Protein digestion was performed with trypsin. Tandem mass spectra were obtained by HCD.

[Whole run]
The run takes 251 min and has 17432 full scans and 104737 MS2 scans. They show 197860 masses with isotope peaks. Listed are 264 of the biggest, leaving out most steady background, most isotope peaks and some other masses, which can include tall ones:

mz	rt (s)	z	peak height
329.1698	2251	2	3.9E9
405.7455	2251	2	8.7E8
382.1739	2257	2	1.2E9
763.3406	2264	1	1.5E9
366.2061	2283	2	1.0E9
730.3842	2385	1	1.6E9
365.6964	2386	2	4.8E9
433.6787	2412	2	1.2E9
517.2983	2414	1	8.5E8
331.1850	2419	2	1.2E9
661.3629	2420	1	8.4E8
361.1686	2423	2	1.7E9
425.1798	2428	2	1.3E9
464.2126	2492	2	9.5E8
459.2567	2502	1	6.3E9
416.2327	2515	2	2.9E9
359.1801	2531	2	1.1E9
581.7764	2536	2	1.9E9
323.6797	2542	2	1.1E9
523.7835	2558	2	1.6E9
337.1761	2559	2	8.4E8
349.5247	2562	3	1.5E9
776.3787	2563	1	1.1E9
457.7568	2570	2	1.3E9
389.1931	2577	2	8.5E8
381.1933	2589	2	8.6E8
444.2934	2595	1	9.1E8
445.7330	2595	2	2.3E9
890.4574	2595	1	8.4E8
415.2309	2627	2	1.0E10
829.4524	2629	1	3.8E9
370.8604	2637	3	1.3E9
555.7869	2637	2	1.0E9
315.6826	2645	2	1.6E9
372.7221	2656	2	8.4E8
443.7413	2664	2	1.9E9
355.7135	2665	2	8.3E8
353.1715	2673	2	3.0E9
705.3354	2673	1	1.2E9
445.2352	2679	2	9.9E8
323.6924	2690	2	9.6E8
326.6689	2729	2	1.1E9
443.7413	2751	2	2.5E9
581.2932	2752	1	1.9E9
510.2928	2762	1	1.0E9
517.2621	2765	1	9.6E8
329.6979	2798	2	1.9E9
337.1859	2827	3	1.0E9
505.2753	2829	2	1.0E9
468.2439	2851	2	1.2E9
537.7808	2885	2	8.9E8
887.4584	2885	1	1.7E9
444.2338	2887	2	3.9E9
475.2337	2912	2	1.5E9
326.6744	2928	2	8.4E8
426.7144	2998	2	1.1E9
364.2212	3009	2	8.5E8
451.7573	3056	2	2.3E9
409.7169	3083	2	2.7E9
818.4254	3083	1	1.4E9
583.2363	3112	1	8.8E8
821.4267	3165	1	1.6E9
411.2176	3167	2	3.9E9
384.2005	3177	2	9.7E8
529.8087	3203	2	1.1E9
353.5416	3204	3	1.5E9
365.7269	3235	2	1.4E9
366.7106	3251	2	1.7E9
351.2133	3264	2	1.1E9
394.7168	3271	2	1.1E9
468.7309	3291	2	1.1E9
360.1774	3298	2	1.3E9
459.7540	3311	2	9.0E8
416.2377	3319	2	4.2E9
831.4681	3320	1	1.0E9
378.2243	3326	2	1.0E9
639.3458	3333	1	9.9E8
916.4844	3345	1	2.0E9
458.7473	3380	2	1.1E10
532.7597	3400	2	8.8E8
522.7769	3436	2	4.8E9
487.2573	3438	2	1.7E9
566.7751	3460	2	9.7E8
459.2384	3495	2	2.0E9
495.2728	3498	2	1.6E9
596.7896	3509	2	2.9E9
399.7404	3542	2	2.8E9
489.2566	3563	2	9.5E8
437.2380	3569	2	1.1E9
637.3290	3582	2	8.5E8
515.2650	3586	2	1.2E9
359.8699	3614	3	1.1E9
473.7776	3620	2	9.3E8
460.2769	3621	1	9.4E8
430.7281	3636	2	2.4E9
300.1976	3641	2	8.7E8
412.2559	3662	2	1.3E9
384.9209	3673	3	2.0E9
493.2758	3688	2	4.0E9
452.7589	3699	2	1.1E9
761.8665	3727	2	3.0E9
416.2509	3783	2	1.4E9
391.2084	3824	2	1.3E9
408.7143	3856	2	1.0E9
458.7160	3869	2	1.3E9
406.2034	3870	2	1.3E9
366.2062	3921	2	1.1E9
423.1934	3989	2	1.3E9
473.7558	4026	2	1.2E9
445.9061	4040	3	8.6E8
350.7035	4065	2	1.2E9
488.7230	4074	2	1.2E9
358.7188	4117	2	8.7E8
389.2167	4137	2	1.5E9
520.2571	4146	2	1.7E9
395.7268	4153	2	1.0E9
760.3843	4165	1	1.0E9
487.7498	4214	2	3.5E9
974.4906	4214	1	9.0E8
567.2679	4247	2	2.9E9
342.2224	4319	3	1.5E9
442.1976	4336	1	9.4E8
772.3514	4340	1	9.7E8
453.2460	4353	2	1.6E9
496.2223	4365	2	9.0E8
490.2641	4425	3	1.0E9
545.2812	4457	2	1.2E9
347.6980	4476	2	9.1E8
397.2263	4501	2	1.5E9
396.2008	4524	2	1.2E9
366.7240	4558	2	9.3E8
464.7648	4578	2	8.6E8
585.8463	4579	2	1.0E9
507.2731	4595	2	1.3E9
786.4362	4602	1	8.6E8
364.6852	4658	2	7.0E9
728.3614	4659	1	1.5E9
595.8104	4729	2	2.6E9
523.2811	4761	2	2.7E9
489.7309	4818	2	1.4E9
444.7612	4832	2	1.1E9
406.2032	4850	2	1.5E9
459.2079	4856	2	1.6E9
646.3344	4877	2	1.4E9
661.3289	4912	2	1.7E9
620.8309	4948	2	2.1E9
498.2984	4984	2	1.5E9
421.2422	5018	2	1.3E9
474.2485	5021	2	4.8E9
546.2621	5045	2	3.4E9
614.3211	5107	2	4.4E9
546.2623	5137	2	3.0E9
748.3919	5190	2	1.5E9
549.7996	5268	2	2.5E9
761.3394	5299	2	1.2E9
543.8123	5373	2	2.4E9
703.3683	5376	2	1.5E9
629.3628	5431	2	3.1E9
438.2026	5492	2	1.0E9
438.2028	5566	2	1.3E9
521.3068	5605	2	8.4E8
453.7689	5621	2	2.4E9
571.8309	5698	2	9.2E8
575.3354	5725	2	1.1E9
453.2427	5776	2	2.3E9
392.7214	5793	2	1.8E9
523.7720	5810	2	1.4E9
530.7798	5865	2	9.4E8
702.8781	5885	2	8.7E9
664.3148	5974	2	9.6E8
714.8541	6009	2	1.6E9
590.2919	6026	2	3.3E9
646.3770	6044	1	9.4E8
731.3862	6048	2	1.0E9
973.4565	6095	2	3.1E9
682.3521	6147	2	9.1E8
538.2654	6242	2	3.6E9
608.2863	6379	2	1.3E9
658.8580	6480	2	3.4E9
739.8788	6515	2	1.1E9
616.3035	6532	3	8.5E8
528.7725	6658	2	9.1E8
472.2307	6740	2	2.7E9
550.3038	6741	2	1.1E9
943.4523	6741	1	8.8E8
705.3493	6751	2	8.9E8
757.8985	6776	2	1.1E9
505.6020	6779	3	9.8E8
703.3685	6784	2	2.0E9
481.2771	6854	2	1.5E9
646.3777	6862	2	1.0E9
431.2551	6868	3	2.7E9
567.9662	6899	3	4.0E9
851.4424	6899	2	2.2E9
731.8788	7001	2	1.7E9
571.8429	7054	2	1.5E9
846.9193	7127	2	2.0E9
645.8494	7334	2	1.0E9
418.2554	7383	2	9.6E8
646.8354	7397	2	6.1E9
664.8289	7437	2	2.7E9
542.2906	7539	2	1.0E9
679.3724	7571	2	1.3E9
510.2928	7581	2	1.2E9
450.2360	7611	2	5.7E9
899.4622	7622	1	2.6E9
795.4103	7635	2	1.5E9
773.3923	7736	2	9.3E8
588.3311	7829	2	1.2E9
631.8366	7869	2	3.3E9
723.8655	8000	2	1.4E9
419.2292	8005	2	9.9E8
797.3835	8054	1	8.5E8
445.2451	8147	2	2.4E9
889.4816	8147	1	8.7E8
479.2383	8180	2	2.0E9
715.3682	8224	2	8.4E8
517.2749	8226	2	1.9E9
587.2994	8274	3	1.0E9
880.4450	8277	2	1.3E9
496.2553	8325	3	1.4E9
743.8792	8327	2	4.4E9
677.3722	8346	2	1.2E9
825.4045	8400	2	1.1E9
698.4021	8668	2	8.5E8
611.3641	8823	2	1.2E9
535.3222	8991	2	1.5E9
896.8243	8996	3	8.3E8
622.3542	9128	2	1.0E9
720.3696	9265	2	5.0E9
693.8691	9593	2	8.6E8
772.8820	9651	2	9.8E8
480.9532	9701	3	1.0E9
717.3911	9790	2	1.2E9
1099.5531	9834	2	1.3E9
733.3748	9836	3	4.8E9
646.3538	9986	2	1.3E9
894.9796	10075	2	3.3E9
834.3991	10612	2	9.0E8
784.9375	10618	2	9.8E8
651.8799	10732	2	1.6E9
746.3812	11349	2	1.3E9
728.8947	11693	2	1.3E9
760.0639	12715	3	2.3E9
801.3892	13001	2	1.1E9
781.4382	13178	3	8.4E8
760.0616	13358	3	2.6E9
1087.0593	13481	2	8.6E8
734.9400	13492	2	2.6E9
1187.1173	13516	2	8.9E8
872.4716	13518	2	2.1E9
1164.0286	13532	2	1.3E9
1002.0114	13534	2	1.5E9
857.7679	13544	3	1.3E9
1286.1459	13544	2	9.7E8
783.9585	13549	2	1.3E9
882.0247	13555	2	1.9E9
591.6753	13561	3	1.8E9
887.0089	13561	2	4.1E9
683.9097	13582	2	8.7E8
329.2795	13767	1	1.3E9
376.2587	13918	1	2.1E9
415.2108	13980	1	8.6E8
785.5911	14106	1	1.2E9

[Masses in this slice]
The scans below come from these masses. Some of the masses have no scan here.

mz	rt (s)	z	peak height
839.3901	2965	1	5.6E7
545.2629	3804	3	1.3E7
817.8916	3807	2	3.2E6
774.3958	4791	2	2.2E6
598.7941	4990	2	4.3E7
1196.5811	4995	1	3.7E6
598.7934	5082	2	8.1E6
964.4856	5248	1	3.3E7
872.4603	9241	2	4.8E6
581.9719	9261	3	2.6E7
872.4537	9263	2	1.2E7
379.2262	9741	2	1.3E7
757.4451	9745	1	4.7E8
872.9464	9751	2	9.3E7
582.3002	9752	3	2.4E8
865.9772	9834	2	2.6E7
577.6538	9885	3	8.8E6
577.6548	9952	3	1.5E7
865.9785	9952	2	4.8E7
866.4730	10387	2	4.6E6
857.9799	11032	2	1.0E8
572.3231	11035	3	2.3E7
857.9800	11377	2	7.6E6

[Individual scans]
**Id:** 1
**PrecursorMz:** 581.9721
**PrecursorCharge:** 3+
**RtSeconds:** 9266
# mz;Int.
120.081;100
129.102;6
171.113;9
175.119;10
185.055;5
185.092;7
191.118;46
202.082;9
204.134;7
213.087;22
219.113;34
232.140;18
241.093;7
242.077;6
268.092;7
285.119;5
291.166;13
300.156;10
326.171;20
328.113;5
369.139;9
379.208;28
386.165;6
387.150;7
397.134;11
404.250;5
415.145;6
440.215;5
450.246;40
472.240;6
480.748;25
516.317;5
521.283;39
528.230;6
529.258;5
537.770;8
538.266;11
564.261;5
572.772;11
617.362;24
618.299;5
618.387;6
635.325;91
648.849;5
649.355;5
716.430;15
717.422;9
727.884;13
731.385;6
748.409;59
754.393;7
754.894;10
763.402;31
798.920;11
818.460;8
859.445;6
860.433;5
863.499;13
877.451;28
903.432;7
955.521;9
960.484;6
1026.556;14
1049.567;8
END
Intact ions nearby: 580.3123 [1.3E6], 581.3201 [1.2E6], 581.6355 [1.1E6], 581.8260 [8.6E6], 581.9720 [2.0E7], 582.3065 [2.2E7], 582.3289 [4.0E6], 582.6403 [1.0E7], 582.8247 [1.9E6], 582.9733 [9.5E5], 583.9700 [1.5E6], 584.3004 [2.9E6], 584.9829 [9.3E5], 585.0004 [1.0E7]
Sequences that fit:
#1 FAAGTNGIAHTLADLSGK (confidence 90%)
Peak identities: imm(F) at 120.08 | a2 at 191.12 | b2 at 219.11 | y16^2 at 763.40 | int. GIAH at 379.21 | y15^2 at 727.88 | y3 at 291.17 | y17^2 at 798.92 | int. LAD at 300.16 | y16-17^2 at 754.89 | y2 at 204.13 | y16-18^2 at 754.39 | y1-18 at 129.10 | y13^2+i at 649.36 | y13^2 at 648.85 | y4 at 404.25

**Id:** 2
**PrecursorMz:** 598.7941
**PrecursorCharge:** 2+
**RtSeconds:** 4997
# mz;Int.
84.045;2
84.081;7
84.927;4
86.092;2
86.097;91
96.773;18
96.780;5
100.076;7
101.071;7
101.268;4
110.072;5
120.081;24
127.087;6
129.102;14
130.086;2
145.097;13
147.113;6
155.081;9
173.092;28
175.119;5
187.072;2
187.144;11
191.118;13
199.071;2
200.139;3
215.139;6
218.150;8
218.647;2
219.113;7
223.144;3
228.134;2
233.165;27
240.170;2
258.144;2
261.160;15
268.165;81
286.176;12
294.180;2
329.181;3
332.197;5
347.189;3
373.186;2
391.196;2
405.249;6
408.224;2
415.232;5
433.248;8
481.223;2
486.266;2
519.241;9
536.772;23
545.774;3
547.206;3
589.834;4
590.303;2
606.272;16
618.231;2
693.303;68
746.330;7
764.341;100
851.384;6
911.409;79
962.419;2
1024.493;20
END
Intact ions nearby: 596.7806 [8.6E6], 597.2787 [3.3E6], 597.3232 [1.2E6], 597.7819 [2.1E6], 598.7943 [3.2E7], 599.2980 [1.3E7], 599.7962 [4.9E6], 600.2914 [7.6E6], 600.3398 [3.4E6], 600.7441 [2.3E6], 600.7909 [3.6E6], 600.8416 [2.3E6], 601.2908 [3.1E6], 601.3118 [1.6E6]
Sequences that fit:
#1 ATLFASSGDEAK (confidence 99%)
Peak identities: y8 at 764.34 | imm(L/I) at 86.10 | b3-18 at 268.17 | y9 at 911.41 | y7 at 693.30 | b2 at 173.09 | int. LF-28 at 233.17 | imm(F) at 120.08 | y10 at 1024.49 | y6 at 606.27 | int. LF at 261.16 | y1-18 at 129.10 | int. FA-28 at 191.12 | a2 at 145.10 | b3 at 286.18 | int. TL-28 at 187.14 | y5 at 519.24 | b2-18 at 155.08 | b4 at 433.25 | y2 at 218.15 | imm(K-17) at 84.08 | int. FA at 219.11 | y8-18 at 746.33 | y1 at 147.11 | a4 at 405.25 | int. TL at 215.14 | b4-18 at 415.23 | int. LFA at 332.20 | y3-18 at 329.18 | y2-18 at 200.14 | y3 at 347.19 | imm(E-18) at 84.05 | b5-18 at 486.27 | y1-17 at 130.09

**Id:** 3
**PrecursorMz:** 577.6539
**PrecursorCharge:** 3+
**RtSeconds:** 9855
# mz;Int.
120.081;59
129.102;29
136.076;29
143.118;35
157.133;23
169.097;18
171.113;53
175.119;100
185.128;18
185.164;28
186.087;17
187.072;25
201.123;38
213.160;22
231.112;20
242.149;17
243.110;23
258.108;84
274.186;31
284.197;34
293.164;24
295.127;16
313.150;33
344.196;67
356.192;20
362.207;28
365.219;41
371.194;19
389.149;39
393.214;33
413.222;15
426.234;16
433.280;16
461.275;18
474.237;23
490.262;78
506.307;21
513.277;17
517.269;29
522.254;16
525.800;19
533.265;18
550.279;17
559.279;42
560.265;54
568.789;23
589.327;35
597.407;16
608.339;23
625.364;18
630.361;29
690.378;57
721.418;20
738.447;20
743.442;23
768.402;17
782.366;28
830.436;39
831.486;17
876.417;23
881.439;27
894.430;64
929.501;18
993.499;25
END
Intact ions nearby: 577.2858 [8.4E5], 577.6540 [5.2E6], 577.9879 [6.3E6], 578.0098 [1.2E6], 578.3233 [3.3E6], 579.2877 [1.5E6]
Sequences that fit:
#1 VALVNAGIVGM(ox)TVSEVR (confidence 99%)
Peak identities: y1 at 175.12 | y4 at 490.26 | y8 at 894.43 | y6 at 690.38 | b2 at 171.11 | y8-64 at 830.44 | y5 at 589.33 | a2 at 143.12 | b3 at 284.20 | y2 at 274.19 | y9 at 993.50 | y8-18 at 876.42 | b7-17 at 608.34 | int. NAG at 243.11 | b8-17 at 721.42 | int. NAGI at 356.19 | b8 at 738.45 | b7 at 625.36 | y9-64 at 929.50 | int. AGI at 242.15

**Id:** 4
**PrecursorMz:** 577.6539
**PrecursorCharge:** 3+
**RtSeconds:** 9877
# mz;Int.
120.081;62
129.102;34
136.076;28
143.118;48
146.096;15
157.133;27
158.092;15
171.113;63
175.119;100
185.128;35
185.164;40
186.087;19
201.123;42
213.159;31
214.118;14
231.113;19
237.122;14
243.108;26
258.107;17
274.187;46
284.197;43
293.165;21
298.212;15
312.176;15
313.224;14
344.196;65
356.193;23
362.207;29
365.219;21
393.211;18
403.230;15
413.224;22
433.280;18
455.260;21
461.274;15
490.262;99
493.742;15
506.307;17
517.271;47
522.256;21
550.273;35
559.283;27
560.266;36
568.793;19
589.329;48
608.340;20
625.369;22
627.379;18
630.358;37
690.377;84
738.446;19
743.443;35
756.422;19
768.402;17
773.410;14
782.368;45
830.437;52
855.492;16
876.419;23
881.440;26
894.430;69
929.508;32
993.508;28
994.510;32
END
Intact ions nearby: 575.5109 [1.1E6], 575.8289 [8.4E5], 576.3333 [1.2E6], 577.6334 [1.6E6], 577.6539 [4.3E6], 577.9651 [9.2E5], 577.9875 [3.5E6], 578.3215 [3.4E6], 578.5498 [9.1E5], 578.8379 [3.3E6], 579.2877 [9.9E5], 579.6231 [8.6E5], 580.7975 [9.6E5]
Same precursor as scan 3 and at about the same time. The peaks in common include scan 3's b8, y1, y2, y4, y5, y6, y8 and y9.
Sequences that fit:
#1 VALVNAGIVGM(ox)TVSEVR (confidence 99%)
Peak identities: y1 at 175.12 | y4 at 490.26 | y6 at 690.38 | y8 at 894.43 | b2 at 171.11 | y8-64 at 830.44 | a2 at 143.12 | y5 at 589.33 | y2 at 274.19 | b3 at 284.20 | y9-64 at 929.51 | y9+i at 994.51 | y9 at 993.51 | int. NAG at 243.11 | int. NAGI at 356.19 | y8-18 at 876.42 | b7 at 625.37 | b7-17 at 608.34 | b8 at 738.45 | y1-17 at 158.09 | y3 at 403.23 | y4-17^2 at 237.12 | y7-64 at 773.41

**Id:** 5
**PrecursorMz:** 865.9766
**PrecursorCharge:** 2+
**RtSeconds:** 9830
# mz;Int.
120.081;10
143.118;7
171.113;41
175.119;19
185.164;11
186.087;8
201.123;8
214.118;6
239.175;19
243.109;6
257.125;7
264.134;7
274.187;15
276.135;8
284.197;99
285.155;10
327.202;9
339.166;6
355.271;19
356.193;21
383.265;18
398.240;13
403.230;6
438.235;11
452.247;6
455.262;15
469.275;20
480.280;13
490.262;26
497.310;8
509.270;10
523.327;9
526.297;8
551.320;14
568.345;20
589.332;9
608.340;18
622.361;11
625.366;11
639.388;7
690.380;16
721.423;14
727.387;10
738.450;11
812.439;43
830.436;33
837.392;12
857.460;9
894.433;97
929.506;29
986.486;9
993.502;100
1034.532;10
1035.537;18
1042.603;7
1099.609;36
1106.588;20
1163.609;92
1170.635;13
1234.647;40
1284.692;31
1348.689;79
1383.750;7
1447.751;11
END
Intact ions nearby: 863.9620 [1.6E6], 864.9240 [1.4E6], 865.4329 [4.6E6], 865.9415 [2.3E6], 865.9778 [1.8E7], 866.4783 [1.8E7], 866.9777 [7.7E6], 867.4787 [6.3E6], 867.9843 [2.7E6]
Same neutral mass as scan 3, in a different charge state and at about the same time. Shared peaks include scan 3's b8, y1, y2, y4, y5, y6, y8 and y9.
Sequences that fit:
#1 VALVNAGIVGM(ox)TVSEVR (confidence 99%)
Peak identities: y9 at 993.50 | b3 at 284.20 | y8 at 894.43 | y11 at 1163.61 | y13 at 1348.69 | b2 at 171.11 | y12 at 1234.65 | y11-64 at 1099.61 | y8-64 at 830.44 | y13-64 at 1284.69 | y9-64 at 929.51 | y4 at 490.26 | int. NAGI at 356.19 | y10 at 1106.59 | b6 at 568.35 | a4 at 355.27 | y1 at 175.12 | b7-17 at 608.34 | b4 at 383.27 | y6 at 690.38 | y2 at 274.19 | b8-17 at 721.42 | b6-17 at 551.32 | y12-64 at 1170.64 | b5-17 at 480.28 | int. ALVN at 398.24 | b7 at 625.37 | y14 at 1447.75 | b8 at 738.45 | int. VNA at 285.16 | prec-17^2 at 857.46 | y5 at 589.33 | int. LVN at 327.20 | b5 at 497.31 | int. TV at 201.12 | int. NA at 186.09 | a2 at 143.12 | y14-64 at 1383.75 | int. VN at 214.12 | y3 at 403.23 | int. NAG at 243.11

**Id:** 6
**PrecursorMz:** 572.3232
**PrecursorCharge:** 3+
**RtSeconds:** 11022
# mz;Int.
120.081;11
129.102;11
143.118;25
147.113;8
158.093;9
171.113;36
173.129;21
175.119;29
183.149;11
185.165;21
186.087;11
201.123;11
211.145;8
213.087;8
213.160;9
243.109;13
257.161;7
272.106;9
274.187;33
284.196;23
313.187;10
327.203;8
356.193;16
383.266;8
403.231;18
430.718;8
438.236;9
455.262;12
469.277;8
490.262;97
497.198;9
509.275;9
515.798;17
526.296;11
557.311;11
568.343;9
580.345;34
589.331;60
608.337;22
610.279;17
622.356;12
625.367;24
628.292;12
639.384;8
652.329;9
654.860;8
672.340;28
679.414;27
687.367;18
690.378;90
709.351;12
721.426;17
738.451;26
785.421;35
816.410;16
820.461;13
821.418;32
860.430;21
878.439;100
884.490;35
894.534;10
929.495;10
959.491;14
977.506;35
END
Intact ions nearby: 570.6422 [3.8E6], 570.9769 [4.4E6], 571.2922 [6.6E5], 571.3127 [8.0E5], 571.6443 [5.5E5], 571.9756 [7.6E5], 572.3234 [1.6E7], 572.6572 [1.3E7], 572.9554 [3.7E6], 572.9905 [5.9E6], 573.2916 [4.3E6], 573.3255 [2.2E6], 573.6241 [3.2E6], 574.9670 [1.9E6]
Against scan 5, this peptide measures about 15.99 Da lighter. The peaks in common include scan 5's b7, b8, y1, y2, y3, y4, y5 and y6. Shifted by that mass: that scan's y8 to 878.44, y9 to 977.51.
Sequences that fit:
#1 VALVNAGIVGMTVSEVR (confidence 99%)
Peak identities: y8 at 878.44 | y4 at 490.26 | y6 at 690.38 | y5 at 589.33 | b2 at 171.11 | y9 at 977.51 | y2 at 274.19 | y7 at 821.42 | y1 at 175.12 | b8 at 738.45 | a2 at 143.12 | b7 at 625.37 | b3 at 284.20 | b7-17 at 608.34 | y8-18 at 860.43 | int. TV-28 at 173.13 | int. LV-28 at 185.17 | y3 at 403.23 | b8-17 at 721.43 | int. NAGI at 356.19 | y9-18 at 959.49 | int. NAG at 243.11 | int. TV at 201.12 | int. NA at 186.09 | b10 at 894.53 | b6 at 568.34 | int. LV at 213.16 | y1-17 at 158.09 | b4 at 383.27 | y8-18^2 at 430.72 | int. LVN at 327.20 | y2-17 at 257.16

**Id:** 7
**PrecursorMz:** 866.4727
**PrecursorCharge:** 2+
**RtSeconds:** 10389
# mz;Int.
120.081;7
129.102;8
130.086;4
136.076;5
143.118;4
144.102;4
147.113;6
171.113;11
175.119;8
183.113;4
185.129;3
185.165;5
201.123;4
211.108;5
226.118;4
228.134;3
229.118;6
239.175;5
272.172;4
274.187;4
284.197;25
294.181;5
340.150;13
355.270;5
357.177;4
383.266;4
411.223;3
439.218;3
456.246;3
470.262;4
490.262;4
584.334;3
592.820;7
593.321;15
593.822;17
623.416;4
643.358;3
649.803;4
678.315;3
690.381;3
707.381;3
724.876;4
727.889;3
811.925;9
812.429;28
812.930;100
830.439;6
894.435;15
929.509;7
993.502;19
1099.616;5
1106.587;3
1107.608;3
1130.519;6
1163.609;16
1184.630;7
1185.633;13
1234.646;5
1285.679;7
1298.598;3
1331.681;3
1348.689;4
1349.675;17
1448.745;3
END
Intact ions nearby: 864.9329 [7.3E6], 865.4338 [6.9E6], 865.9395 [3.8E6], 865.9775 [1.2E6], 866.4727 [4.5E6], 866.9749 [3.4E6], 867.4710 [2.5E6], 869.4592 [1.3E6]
Against scan 3, this peptide measures about 0.99 Da heavier. Recurring here: scan 3's b2, b3, y1, y2, y4, y6, y8 and y9.
Sequences that fit:
#1 VALVN(deam)AGIVGM(ox)TVSEVR (confidence 99%)
Peak identities: b3 at 284.20 | y9 at 993.50 | y13 at 1349.68 | y11 at 1163.61 | y8 at 894.44 | b2 at 171.11 | y1 at 175.12 | y13-64 at 1285.68 | y9-64 at 929.51 | y8-64 at 830.44 | y11-64 at 1099.62 | y12 at 1234.65 | a4 at 355.27 | b4 at 383.27 | y4 at 490.26 | y14^2 at 724.88 | a2 at 143.12 | y2 at 274.19 | int. N(deam)AGI at 357.18 | y10 at 1106.59 | y10+i at 1107.61 | y14 at 1448.75 | y6 at 690.38

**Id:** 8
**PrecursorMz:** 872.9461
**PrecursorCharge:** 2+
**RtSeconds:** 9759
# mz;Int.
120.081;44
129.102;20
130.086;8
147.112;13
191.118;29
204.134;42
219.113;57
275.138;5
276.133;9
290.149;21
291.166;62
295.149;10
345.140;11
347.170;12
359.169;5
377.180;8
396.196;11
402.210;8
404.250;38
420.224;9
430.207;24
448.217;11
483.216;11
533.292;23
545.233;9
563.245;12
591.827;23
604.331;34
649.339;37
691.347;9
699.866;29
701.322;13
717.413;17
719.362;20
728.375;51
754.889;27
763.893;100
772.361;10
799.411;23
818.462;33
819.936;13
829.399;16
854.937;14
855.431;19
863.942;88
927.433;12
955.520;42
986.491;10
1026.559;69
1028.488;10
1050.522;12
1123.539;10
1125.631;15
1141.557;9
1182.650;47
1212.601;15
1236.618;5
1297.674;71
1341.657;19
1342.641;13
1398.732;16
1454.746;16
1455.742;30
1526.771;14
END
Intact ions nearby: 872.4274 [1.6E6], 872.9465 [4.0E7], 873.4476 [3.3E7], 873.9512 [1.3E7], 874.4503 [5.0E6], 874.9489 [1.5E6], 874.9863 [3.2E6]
Relative to scan 1, the neutral mass is about 0.98 Da heavier. The peaks in common include scan 1's b2, y2, y3 and y4. Moved by the same mass, divided by the ion's charge: that scan's y13^2 to 649.34, y15^2 to 728.38, y16^2 to 763.89, y17^2 to 799.41.
Sequences that fit:
#1 FAAGTN(deam)GIAHTLADLSGK (confidence 99%)
Peak identities: y16^2 at 763.89 | prec-18^2 at 863.94 | y13 at 1297.67 | y3 at 291.17 | b2 at 219.11 | y15^2 at 728.38 | y12 at 1182.65 | imm(F) at 120.08 | y2 at 204.13 | y4 at 404.25 | y13^2 at 649.34 | y15 at 1455.74 | a2 at 191.12 | y14^2 at 699.87 | y16-18^2 at 754.89 | b5-18 at 430.21 | y12^2 at 591.83 | y17^2 at 799.41 | b3 at 290.15 | y1-18 at 129.10 | y14 at 1398.73 | y11 at 1125.63 | y16 at 1526.77 | y1 at 147.11 | b6 at 563.25 | b4 at 347.17 | b5 at 448.22 | int. AGTN(deam) at 345.14 | b6-18 at 545.23 | y14-17^2 at 691.35 | a5 at 420.22 | y1-17 at 130.09

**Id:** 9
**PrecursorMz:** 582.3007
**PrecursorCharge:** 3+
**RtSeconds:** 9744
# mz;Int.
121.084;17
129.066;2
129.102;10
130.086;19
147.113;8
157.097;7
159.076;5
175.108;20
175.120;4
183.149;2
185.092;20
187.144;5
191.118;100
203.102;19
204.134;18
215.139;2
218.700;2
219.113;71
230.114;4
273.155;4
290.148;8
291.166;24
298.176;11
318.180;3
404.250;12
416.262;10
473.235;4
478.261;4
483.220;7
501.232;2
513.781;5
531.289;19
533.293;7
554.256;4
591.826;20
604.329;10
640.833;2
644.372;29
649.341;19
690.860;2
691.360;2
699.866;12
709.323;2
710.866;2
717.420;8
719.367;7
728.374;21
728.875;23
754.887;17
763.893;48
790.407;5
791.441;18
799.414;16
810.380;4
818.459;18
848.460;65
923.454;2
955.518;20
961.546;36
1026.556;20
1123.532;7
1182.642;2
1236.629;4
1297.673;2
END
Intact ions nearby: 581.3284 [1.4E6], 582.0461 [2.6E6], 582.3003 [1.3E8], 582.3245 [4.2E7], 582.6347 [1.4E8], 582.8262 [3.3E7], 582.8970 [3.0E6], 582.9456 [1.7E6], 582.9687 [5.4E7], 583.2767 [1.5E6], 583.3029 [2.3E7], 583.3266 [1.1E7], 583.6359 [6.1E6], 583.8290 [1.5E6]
The same neutral mass as scan 8, at another charge and at about the same time. The peaks in common include that scan's y12, y12^2, y13, y13^2, y14^2, y15^2, y16^2 and y17^2.
Sequences that fit:
#1 FAAGTN(deam)GIAHTLADLSGK (confidence 98%)
Peak identities: a2 at 191.12 | b2 at 219.11 | y16^2 at 763.89 | y3 at 291.17 | y15^2+i at 728.88 | y15^2 at 728.37 | y12^2 at 591.83 | y1-17 at 130.09 | y13^2 at 649.34 | y2 at 204.13 | y16-18^2 at 754.89 | y17^2 at 799.41 | y14^2 at 699.87 | y4 at 404.25 | y1-18 at 129.10 | y1 at 147.11 | b3 at 290.15 | y17-18^2 at 790.41 | int. TL-28 at 187.14 | int. GT at 159.08 | y3-18 at 273.16 | int. AGT at 230.11 | int. TL at 215.14 | int. AG at 129.07 | y12 at 1182.64 | y14-18^2+i at 691.36 | y13-17^2 at 640.83 | y14-18^2 at 690.86 | y13 at 1297.67

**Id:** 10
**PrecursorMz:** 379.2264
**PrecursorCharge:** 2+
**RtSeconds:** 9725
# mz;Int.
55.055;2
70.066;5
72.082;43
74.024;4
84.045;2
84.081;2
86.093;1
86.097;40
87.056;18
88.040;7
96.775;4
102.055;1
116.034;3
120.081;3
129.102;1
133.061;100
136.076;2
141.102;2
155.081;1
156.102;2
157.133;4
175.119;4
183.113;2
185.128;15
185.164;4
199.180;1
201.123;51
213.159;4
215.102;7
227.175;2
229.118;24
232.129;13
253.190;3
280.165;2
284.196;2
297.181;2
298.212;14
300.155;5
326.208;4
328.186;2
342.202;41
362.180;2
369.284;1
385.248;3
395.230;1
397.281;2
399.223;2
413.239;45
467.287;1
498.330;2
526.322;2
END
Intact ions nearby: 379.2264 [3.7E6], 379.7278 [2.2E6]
Sequences that fit:
#1 DILAIVN (confidence 99%)
Peak identities: y1 at 133.06 | a2 at 201.12 | b4 at 413.24 | imm(V) at 72.08 | b3 at 342.20 | imm(L/I) at 86.10 | b2 at 229.12 | imm(N) at 87.06 | int. LA at 185.13 | int. ILA at 298.21 | y2 at 232.13 | y2-17 at 215.10 | a1 at 88.04 | int. IV at 213.16 | int. IV-28 at 185.16 | int. LA-28 at 157.13 | y1-17 at 116.03 | a4 at 385.25 | b5 at 526.32 | y3-17 at 328.19 | int. AIV at 284.20 | int. IL at 227.18 | a5 at 498.33 | int. LAIV at 397.28 | y4-17 at 399.22 | int. IL-28 at 199.18 | b4-18 at 395.23

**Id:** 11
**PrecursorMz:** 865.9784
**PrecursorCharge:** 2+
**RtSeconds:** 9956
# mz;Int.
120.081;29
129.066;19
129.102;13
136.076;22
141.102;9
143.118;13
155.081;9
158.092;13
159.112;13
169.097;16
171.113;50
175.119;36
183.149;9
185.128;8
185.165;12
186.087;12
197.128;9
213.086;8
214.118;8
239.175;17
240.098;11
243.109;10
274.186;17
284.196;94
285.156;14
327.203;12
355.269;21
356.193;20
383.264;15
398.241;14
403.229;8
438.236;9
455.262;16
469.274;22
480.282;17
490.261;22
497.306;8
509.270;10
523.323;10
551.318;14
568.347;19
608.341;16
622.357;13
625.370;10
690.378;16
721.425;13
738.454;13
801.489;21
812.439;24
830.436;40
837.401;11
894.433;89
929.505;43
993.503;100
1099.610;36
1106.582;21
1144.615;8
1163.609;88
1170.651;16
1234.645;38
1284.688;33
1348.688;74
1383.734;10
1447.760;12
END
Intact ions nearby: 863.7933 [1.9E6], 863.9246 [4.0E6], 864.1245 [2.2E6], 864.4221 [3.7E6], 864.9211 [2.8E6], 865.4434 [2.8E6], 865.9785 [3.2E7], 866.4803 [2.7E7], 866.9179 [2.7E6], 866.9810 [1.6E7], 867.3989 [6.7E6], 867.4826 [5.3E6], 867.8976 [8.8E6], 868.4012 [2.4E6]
Same neutral mass as scan 3, at another charge, but 2 min later. Shared peaks include scan 3's b7, b8, y1, y2, y4, y6, y8 and y9.
Sequences that fit:
#1 VALVNAGIVGM(ox)TVSEVR (confidence 99%)
Peak identities: y9 at 993.50 | b3 at 284.20 | y8 at 894.43 | y11 at 1163.61 | y13 at 1348.69 | b2 at 171.11 | y9-64 at 929.51 | y8-64 at 830.44 | y12 at 1234.65 | y1 at 175.12 | y11-64 at 1099.61 | y13-64 at 1284.69 | y4 at 490.26 | a4 at 355.27 | y10 at 1106.58 | int. NAGI at 356.19 | int. AG at 129.07 | b6 at 568.35 | b5-17 at 480.28 | y2 at 274.19 | y6 at 690.38 | b7-17 at 608.34 | y12-64 at 1170.65 | b4 at 383.26 | int. ALVN at 398.24 | b6-17 at 551.32 | int. VNA at 285.16 | b8-17 at 721.43 | y1-17 at 158.09 | b8 at 738.45 | a2 at 143.12 | y14 at 1447.76 | int. NA at 186.09 | int. LVN at 327.20 | b7 at 625.37 | int. NAG at 243.11 | int. VN at 214.12 | y3 at 403.23 | b5 at 497.31 | int. AL at 185.13

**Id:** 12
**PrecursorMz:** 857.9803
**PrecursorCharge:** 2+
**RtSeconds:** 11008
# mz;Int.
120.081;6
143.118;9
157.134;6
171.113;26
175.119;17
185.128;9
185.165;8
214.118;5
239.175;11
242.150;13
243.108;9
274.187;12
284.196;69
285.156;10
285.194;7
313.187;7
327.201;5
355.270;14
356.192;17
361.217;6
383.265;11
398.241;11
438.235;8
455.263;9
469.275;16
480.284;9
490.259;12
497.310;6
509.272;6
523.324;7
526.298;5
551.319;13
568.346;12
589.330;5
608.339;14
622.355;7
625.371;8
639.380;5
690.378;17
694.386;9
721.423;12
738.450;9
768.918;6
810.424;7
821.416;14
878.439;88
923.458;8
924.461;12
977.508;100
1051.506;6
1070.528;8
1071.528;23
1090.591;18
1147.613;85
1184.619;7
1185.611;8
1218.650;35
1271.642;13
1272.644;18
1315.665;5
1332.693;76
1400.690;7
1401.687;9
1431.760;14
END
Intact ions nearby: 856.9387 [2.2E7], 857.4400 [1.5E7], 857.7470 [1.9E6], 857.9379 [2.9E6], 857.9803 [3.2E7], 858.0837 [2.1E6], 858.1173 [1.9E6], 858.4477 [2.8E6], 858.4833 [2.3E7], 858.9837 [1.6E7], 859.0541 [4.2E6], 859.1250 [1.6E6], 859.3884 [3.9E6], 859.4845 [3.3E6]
The same neutral mass as scan 6, at another charge and at about the same time. Shared peaks include that scan's y1, y2, y4, y5, y6, y7, y8 and y9.
Sequences that fit:
#1 VALVNAGIVGMTVSEVR (confidence 99%)
Peak identities: y9 at 977.51 | y8 at 878.44 | y11 at 1147.61 | y13 at 1332.69 | b3 at 284.20 | y12 at 1218.65 | b2 at 171.11 | y10 at 1090.59 | int. NAGI at 356.19 | y1 at 175.12 | y6 at 690.38 | a4 at 355.27 | y7 at 821.42 | b7-17 at 608.34 | y14 at 1431.76 | int. AGI at 242.15 | b6-17 at 551.32 | b6 at 568.35 | y4 at 490.26 | b8-17 at 721.42 | y2 at 274.19 | b4 at 383.27 | int. ALVN at 398.24 | int. VNA at 285.16 | int. AL at 185.13 | int. NAG at 243.11 | b5-17 at 480.28 | a2 at 143.12 | b8 at 738.45 | b7 at 625.37 | b5 at 497.31 | int. AL-28 at 157.13 | y5 at 589.33 | int. VN at 214.12 | int. LVN at 327.20 | y13-17 at 1315.67

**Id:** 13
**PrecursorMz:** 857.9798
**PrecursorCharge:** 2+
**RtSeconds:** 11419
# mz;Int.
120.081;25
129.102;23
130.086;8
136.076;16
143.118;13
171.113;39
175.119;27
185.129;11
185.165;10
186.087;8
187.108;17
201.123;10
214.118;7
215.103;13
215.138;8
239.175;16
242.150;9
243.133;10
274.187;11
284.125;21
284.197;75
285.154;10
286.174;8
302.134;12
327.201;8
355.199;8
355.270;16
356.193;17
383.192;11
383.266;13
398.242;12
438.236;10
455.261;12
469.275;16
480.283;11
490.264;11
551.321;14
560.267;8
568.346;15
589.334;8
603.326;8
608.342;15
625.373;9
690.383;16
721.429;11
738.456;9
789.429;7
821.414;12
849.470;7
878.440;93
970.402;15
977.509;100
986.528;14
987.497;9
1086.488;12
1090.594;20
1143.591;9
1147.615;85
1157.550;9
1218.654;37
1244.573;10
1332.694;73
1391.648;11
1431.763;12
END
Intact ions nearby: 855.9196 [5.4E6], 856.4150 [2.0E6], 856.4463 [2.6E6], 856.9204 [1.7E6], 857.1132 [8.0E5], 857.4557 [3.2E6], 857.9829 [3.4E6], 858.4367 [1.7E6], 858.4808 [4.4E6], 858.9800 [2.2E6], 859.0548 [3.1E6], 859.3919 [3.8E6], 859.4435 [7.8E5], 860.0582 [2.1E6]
Same precursor as scan 12, but 7 min later. Shared peaks include scan 12's y7, y8, y9, y10, y11, y12, y13 and y14.
Sequences that fit:
#1 VALVNAGIVGMTVSEVR (confidence 99%)
Peak identities: y9 at 977.51 | y8 at 878.44 | y11 at 1147.62 | b3 at 284.20 | y13 at 1332.69 | b2 at 171.11 | y12 at 1218.65 | y1 at 175.12 | y10 at 1090.59 | int. NAGI at 356.19 | int. VS at 187.11 | a4 at 355.27 | y6 at 690.38 | b7-17 at 608.34 | b6 at 568.35 | b6-17 at 551.32 | a2 at 143.12 | b4 at 383.27 | y7 at 821.41 | int. ALVN at 398.24 | y14 at 1431.76 | b5-17 at 480.28 | int. AL at 185.13 | y2 at 274.19 | b8-17 at 721.43 | y4 at 490.26 | int. VNA at 285.15 | int. TV at 201.12 | b8 at 738.46 | int. AGI at 242.15 | b7 at 625.37 | int. NA at 186.09 | y5 at 589.33 | int. LVN at 327.20 | prec-17^2 at 849.47 | int. VN at 214.12

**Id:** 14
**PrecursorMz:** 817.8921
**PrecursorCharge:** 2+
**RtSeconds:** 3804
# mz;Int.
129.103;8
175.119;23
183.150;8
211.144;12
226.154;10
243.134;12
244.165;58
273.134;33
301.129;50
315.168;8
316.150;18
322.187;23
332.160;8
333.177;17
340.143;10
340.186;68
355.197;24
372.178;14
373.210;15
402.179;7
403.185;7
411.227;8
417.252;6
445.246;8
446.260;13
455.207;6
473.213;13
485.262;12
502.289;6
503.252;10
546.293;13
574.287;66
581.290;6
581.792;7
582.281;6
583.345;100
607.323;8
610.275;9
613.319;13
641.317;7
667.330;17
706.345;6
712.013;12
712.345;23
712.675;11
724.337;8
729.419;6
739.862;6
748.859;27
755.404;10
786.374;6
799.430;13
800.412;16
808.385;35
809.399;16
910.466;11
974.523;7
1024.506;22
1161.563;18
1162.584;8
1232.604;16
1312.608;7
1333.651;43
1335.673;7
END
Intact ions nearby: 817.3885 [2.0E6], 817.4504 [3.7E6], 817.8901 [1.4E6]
Sequences that fit:
#1 HYTAHNTSATVEFR via the M+1 peak (confidence 99%)
Peak identities: b2 at 301.13 | y12 at 1333.65 | prec-18^2 at 808.39 | a2 at 273.13 | y13^2 at 748.86 | y2 at 322.19 | y1 at 175.12 | y9 at 1024.51 | y10 at 1161.56 | y12^2 at 667.33 | y11 at 1232.60 | b4 at 473.21 | y8 at 910.47 | b5 at 610.28 | y10+i at 1162.58 | y10^2+i at 581.79 | b12 at 1312.61 | b3 at 402.18 | b4-18 at 455.21 | y10^2 at 581.29 | a5 at 582.28 | y13-18^2 at 739.86

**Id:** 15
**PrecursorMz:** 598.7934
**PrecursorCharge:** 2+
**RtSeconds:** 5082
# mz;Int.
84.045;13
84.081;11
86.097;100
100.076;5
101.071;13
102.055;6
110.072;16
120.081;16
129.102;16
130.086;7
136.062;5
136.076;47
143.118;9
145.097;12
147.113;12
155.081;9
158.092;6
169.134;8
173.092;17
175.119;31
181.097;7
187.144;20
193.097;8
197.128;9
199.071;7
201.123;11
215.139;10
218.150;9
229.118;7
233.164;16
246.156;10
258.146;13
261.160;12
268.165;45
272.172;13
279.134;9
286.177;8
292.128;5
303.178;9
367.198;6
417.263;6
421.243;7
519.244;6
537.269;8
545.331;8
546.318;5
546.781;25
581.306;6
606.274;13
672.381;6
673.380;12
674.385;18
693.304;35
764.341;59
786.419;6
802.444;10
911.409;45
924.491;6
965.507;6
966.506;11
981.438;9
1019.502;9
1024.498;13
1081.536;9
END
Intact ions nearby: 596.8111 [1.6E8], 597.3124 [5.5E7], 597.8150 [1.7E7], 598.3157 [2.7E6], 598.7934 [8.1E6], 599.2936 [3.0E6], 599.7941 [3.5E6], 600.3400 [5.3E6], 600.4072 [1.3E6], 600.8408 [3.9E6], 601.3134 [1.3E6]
The same precursor as scan 2. Shared peaks include that scan's y1, y2, y5, y6, y7, y8, y9 and y10.
Sequences that fit:
#1 ATLFASSGDEAK (confidence 99%)
Peak identities: imm(L/I) at 86.10 | y8 at 764.34 | b3-18 at 268.17 | y9 at 911.41 | y7 at 693.30 | int. TL-28 at 187.14 | b2 at 173.09 | imm(F) at 120.08 | y1-18 at 129.10 | int. LF-28 at 233.16 | imm(E-18) at 84.05 | y10 at 1024.50 | y6 at 606.27 | int. LF at 261.16 | a2 at 145.10 | y1 at 147.11 | imm(K-17) at 84.08 | y2-17 at 201.12 | int. TL at 215.14 | b2-18 at 155.08 | int. TL-18 at 197.13 | y2 at 218.15 | b3 at 286.18 | y1-17 at 130.09 | y5 at 519.24 | imm(E) at 102.06

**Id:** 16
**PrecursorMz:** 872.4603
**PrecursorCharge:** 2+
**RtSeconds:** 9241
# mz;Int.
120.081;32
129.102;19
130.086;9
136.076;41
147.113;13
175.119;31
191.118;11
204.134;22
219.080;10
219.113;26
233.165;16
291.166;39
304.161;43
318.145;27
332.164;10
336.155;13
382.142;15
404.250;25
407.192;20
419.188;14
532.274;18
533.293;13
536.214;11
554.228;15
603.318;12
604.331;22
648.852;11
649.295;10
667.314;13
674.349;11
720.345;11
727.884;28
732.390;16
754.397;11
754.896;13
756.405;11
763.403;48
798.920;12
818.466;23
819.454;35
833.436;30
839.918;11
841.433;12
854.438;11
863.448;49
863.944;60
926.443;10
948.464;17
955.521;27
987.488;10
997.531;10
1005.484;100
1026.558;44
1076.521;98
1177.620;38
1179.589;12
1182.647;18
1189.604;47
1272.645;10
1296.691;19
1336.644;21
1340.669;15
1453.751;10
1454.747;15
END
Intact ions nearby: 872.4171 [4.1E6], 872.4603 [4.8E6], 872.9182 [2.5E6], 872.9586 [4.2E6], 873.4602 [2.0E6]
The same neutral mass as scan 1, in a different charge state and at about the same time. Recurring here: that scan's b2, y2, y3, y4, y13^2, y15^2, y16^2 and y17^2.
Sequences that fit:
#1 FAAGTNGIAHTLADLSGK (confidence 90%)
Peak identities: prec-17^2 at 863.94 | prec-18^2 at 863.45 | y16^2 at 763.40 | y3 at 291.17 | imm(F) at 120.08 | y15^2 at 727.88 | b2 at 219.11 | y4 at 404.25 | y2 at 204.13 | y1-18 at 129.10 | y13 at 1296.69 | y12 at 1182.65 | y15 at 1454.75 | b14 at 1340.67 | y16-17^2 at 754.90 | y1 at 147.11 | y17^2 at 798.92 | y16-18^2 at 754.40 | y13^2 at 648.85 | a2 at 191.12 | b15 at 1453.75 | y1-17 at 130.09

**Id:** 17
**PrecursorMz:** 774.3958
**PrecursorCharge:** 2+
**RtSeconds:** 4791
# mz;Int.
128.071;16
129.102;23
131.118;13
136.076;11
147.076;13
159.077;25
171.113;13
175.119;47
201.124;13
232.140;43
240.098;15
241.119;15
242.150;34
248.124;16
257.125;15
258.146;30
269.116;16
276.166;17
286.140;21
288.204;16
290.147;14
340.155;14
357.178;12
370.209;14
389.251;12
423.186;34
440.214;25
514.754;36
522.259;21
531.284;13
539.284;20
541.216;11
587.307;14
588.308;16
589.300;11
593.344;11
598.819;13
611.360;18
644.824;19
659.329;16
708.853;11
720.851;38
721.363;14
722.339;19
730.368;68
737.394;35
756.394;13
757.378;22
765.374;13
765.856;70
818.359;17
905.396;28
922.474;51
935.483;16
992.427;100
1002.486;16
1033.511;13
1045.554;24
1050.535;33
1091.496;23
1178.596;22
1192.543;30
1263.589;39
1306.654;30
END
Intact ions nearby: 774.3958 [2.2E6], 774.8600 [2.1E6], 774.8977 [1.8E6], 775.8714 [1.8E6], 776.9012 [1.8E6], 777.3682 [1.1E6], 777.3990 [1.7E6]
Sequences that fit:
#1 IQQQQGQGSGFITR (confidence 90%)
Peak identities: y9 at 922.47 | y1 at 175.12 | y7 at 737.39 | b2 at 242.15 | y10 at 1050.54 | y12 at 1306.65 | y11 at 1178.60 | y12-18^2 at 644.82 | y2 at 276.17 | b3 at 370.21 | y10-17 at 1033.51 | y3 at 389.25 | y13-18^2 at 708.85 | y5 at 593.34

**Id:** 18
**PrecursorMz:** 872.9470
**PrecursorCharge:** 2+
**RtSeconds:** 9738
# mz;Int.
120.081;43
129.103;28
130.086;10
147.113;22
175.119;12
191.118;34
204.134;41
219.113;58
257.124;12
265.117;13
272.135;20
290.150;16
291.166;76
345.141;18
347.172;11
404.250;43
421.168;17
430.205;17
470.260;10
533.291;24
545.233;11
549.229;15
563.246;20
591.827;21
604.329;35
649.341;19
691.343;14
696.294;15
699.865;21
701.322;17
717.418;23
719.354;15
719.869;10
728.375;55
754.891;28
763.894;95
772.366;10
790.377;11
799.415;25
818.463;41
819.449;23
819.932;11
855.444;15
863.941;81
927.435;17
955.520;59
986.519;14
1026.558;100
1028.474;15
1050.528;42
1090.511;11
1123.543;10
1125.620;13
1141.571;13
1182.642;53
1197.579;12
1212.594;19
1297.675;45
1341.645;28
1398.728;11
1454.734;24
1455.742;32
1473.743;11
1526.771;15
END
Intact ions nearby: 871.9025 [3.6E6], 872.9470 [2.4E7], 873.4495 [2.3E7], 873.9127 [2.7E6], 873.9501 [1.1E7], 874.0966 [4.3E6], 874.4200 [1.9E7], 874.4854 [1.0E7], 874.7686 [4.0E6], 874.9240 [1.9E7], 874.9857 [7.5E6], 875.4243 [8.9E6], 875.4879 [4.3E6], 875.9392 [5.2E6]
The same neutral mass as scan 9, in a different charge state and at about the same time. The peaks in common include scan 9's y12, y12^2, y13, y13^2, y14^2, y15^2, y16^2 and y17^2.
Sequences that fit:
#1 FAAGTN(deam)GIAHTLADLSGK (confidence 99%)
Peak identities: y16^2 at 763.89 | prec-18^2 at 863.94 | y3 at 291.17 | b2 at 219.11 | y15^2 at 728.38 | y12 at 1182.64 | y13 at 1297.68 | imm(F) at 120.08 | y4 at 404.25 | y2 at 204.13 | a2 at 191.12 | y15 at 1455.74 | y1-18 at 129.10 | b14 at 1341.65 | y16-18^2 at 754.89 | y17^2 at 799.42 | b15 at 1454.73 | y1 at 147.11 | y12^2 at 591.83 | y14^2 at 699.87 | b6 at 563.25 | y13^2 at 649.34 | int. AGTN(deam) at 345.14 | b5-18 at 430.21 | b3 at 290.15 | y16 at 1526.77 | b15-17^2 at 719.35 | y11 at 1125.62 | b6-18 at 545.23 | y14 at 1398.73 | b4 at 347.17 | y15-17^2 at 719.87 | y1-17 at 130.09

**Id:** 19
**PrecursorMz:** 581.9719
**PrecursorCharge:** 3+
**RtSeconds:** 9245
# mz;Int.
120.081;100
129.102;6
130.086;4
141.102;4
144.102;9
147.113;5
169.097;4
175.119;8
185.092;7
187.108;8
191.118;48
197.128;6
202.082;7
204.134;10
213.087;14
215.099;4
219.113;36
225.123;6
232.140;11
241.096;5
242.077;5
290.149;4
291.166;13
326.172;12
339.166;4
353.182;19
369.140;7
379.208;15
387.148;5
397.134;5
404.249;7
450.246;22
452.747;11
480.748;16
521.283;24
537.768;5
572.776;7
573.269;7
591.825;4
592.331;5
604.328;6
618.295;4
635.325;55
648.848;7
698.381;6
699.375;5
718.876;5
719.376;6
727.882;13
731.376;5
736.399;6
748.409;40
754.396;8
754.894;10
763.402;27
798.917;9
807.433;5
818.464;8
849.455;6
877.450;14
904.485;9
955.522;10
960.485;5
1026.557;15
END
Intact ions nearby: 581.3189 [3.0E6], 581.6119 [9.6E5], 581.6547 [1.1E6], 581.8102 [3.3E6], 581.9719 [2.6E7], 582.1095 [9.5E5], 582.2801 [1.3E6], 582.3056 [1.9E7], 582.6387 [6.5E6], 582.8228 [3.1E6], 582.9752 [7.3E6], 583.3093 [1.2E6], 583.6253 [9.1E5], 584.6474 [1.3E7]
The same precursor as scan 1 and at about the same time. Shared peaks include scan 1's b2, y2, y3, y4, y13^2, y15^2, y16^2 and y17^2.
Sequences that fit:
#1 FAAGTNGIAHTLADLSGK (confidence 99%)
Peak identities: imm(F) at 120.08 | a2 at 191.12 | b2 at 219.11 | y16^2 at 763.40 | int. GIAH at 379.21 | y3 at 291.17 | y15^2 at 727.88 | y16-17^2 at 754.89 | y2 at 204.13 | y17^2 at 798.92 | y2-17 at 187.11 | y16-18^2 at 754.40 | y4 at 404.25 | y13^2 at 648.85 | y15-17^2 at 719.38 | y1-18 at 129.10 | y14^2 at 699.38 | y12^2+i at 592.33 | y1 at 147.11 | y1-17 at 130.09 | b3 at 290.15 | y12^2 at 591.83

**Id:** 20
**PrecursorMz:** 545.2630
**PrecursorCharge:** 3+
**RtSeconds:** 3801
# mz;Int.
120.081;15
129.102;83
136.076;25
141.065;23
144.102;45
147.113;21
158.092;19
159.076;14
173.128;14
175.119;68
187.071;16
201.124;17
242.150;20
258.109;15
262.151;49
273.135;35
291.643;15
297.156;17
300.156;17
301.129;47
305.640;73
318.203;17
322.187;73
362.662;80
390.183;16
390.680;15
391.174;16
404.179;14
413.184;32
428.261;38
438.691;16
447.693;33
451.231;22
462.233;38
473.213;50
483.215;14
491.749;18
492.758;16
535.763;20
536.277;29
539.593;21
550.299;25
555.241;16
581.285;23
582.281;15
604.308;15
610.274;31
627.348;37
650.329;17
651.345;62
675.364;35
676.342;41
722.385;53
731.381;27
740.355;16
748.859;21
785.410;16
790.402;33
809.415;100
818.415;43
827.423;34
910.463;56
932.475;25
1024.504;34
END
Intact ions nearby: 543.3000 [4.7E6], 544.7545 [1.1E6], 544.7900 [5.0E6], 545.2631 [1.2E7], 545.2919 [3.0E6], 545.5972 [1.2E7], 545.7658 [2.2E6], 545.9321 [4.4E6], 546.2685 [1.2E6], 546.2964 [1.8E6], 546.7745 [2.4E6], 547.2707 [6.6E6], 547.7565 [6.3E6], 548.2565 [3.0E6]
Sequences that fit:
#1 HYTAHNTSATVEFR (confidence 99%)
Peak identities: y7 at 809.42 | b6^2 at 362.66 | y2 at 322.19 | b5^2 at 305.64 | y1 at 175.12 | y5 at 651.35 | y8 at 910.46 | y6 at 722.39 | b4 at 473.21 | b2 at 301.13 | a2 at 273.14 | y9 at 1024.50 | b8-18^2 at 447.69 | b7^2 at 413.18 | b5 at 610.27 | y4 at 550.30 | imm(Y) at 136.08 | int. SA-18 at 141.07 | y10^2 at 581.29 | y3 at 451.23 | y13^2 at 748.86 | y1-17 at 158.09 | int. TV at 201.12 | a5 at 582.28 | imm(F) at 120.08 | b7-18^2 at 404.18 | int. TV-28 at 173.13 | int. SA at 159.08 | b9-18^2 at 483.22

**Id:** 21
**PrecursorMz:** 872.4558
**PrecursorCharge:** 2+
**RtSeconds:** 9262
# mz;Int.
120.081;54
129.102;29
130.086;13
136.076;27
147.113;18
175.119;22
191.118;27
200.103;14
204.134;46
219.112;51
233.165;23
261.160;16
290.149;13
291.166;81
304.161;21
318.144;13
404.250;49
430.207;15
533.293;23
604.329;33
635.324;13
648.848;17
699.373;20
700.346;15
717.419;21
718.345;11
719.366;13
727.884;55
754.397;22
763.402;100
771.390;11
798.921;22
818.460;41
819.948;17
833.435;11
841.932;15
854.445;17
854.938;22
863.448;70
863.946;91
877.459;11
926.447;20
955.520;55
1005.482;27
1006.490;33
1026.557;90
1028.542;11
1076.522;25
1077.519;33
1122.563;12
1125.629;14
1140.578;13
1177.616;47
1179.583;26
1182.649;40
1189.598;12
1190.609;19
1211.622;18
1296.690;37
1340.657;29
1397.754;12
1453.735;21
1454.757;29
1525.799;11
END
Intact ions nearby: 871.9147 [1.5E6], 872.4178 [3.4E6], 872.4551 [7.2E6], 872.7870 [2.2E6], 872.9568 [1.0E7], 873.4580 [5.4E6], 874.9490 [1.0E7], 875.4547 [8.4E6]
The same neutral mass as scan 1, in a different charge state and at about the same time. The peaks in common include scan 1's b2, y2, y3, y4, y13^2, y15^2, y16^2 and y17^2.
Sequences that fit:
#1 FAAGTNGIAHTLADLSGK (confidence 99%)
Peak identities: y16^2 at 763.40 | prec-17^2 at 863.95 | y3 at 291.17 | prec-18^2 at 863.45 | y15^2 at 727.88 | imm(F) at 120.08 | b2 at 219.11 | y4 at 404.25 | y2 at 204.13 | y12 at 1182.65 | y13 at 1296.69 | y1-18 at 129.10 | y15 at 1454.76 | b14 at 1340.66 | a2 at 191.12 | y16-18^2 at 754.40 | y17^2 at 798.92 | b15 at 1453.74 | y14^2 at 699.37 | y1 at 147.11 | y13^2 at 648.85 | b5-18 at 430.21 | y11 at 1125.63 | int. AAG at 200.10 | b3 at 290.15 | y15-17^2 at 719.37 | y1-17 at 130.09 | y16 at 1525.80

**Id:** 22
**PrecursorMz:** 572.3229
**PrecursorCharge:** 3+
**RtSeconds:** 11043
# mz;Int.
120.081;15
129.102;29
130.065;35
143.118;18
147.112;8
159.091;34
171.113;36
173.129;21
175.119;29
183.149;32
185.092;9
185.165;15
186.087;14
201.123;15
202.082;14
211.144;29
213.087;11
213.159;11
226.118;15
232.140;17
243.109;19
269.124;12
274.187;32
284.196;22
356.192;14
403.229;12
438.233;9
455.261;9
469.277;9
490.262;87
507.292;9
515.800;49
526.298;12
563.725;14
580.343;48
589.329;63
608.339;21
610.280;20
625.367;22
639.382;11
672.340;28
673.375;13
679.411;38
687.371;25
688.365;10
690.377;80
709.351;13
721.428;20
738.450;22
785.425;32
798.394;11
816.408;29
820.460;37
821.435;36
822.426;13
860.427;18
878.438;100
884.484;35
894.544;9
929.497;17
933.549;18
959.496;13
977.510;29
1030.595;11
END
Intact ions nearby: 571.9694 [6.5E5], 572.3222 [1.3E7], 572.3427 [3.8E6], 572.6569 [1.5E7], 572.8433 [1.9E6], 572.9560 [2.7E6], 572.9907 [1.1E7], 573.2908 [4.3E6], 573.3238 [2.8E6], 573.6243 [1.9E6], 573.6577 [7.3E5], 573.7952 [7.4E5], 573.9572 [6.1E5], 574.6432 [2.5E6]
The same neutral mass as scan 12, in a different charge state. Shared peaks include that scan's b8, y1, y2, y4, y5, y6, y8 and y9.
Sequences that fit:
#1 VALVNAGIVGMTVSEVR (confidence 99%)
Peak identities: y8 at 878.44 | y4 at 490.26 | y6 at 690.38 | y5 at 589.33 | b2 at 171.11 | y2 at 274.19 | y9 at 977.51 | y1 at 175.12 | b8 at 738.45 | b3 at 284.20 | b7 at 625.37 | int. TV-28 at 173.13 | b7-17 at 608.34 | b8-17 at 721.43 | int. NAG at 243.11 | y8-18 at 860.43 | a2 at 143.12 | int. TV at 201.12 | int. LV-28 at 185.17 | int. NA at 186.09 | int. NAGI at 356.19 | y9-18 at 959.50 | y3 at 403.23 | int. LV at 213.16 | b10 at 894.54

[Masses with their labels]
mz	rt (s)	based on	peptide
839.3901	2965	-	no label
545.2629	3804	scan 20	HYTAHNTSATVEFR
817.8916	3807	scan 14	HYTAHNTSATVEFR via the M+1 peak
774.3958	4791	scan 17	IQQQQGQGSGFITR
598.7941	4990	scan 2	ATLFASSGDEAK
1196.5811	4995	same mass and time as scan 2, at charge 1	ATLFASSGDEAK
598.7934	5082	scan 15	ATLFASSGDEAK
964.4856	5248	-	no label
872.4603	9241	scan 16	FAAGTNGIAHTLADLSGK
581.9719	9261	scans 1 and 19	FAAGTNGIAHTLADLSGK
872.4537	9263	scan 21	FAAGTNGIAHTLADLSGK
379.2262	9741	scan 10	DILAIVN
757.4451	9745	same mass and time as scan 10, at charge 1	DILAIVN
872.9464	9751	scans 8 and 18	FAAGTN(deam)GIAHTLADLSGK
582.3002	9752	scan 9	FAAGTN(deam)GIAHTLADLSGK
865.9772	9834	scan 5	VALVNAGIVGM(ox)TVSEVR
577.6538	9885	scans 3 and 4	VALVNAGIVGM(ox)TVSEVR
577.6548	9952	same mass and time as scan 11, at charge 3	VALVNAGIVGM(ox)TVSEVR
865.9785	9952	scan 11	VALVNAGIVGM(ox)TVSEVR
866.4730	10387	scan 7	VALVN(deam)AGIVGM(ox)TVSEVR
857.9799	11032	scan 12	VALVNAGIVGMTVSEVR
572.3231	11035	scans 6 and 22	VALVNAGIVGMTVSEVR
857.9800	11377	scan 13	VALVNAGIVGMTVSEVR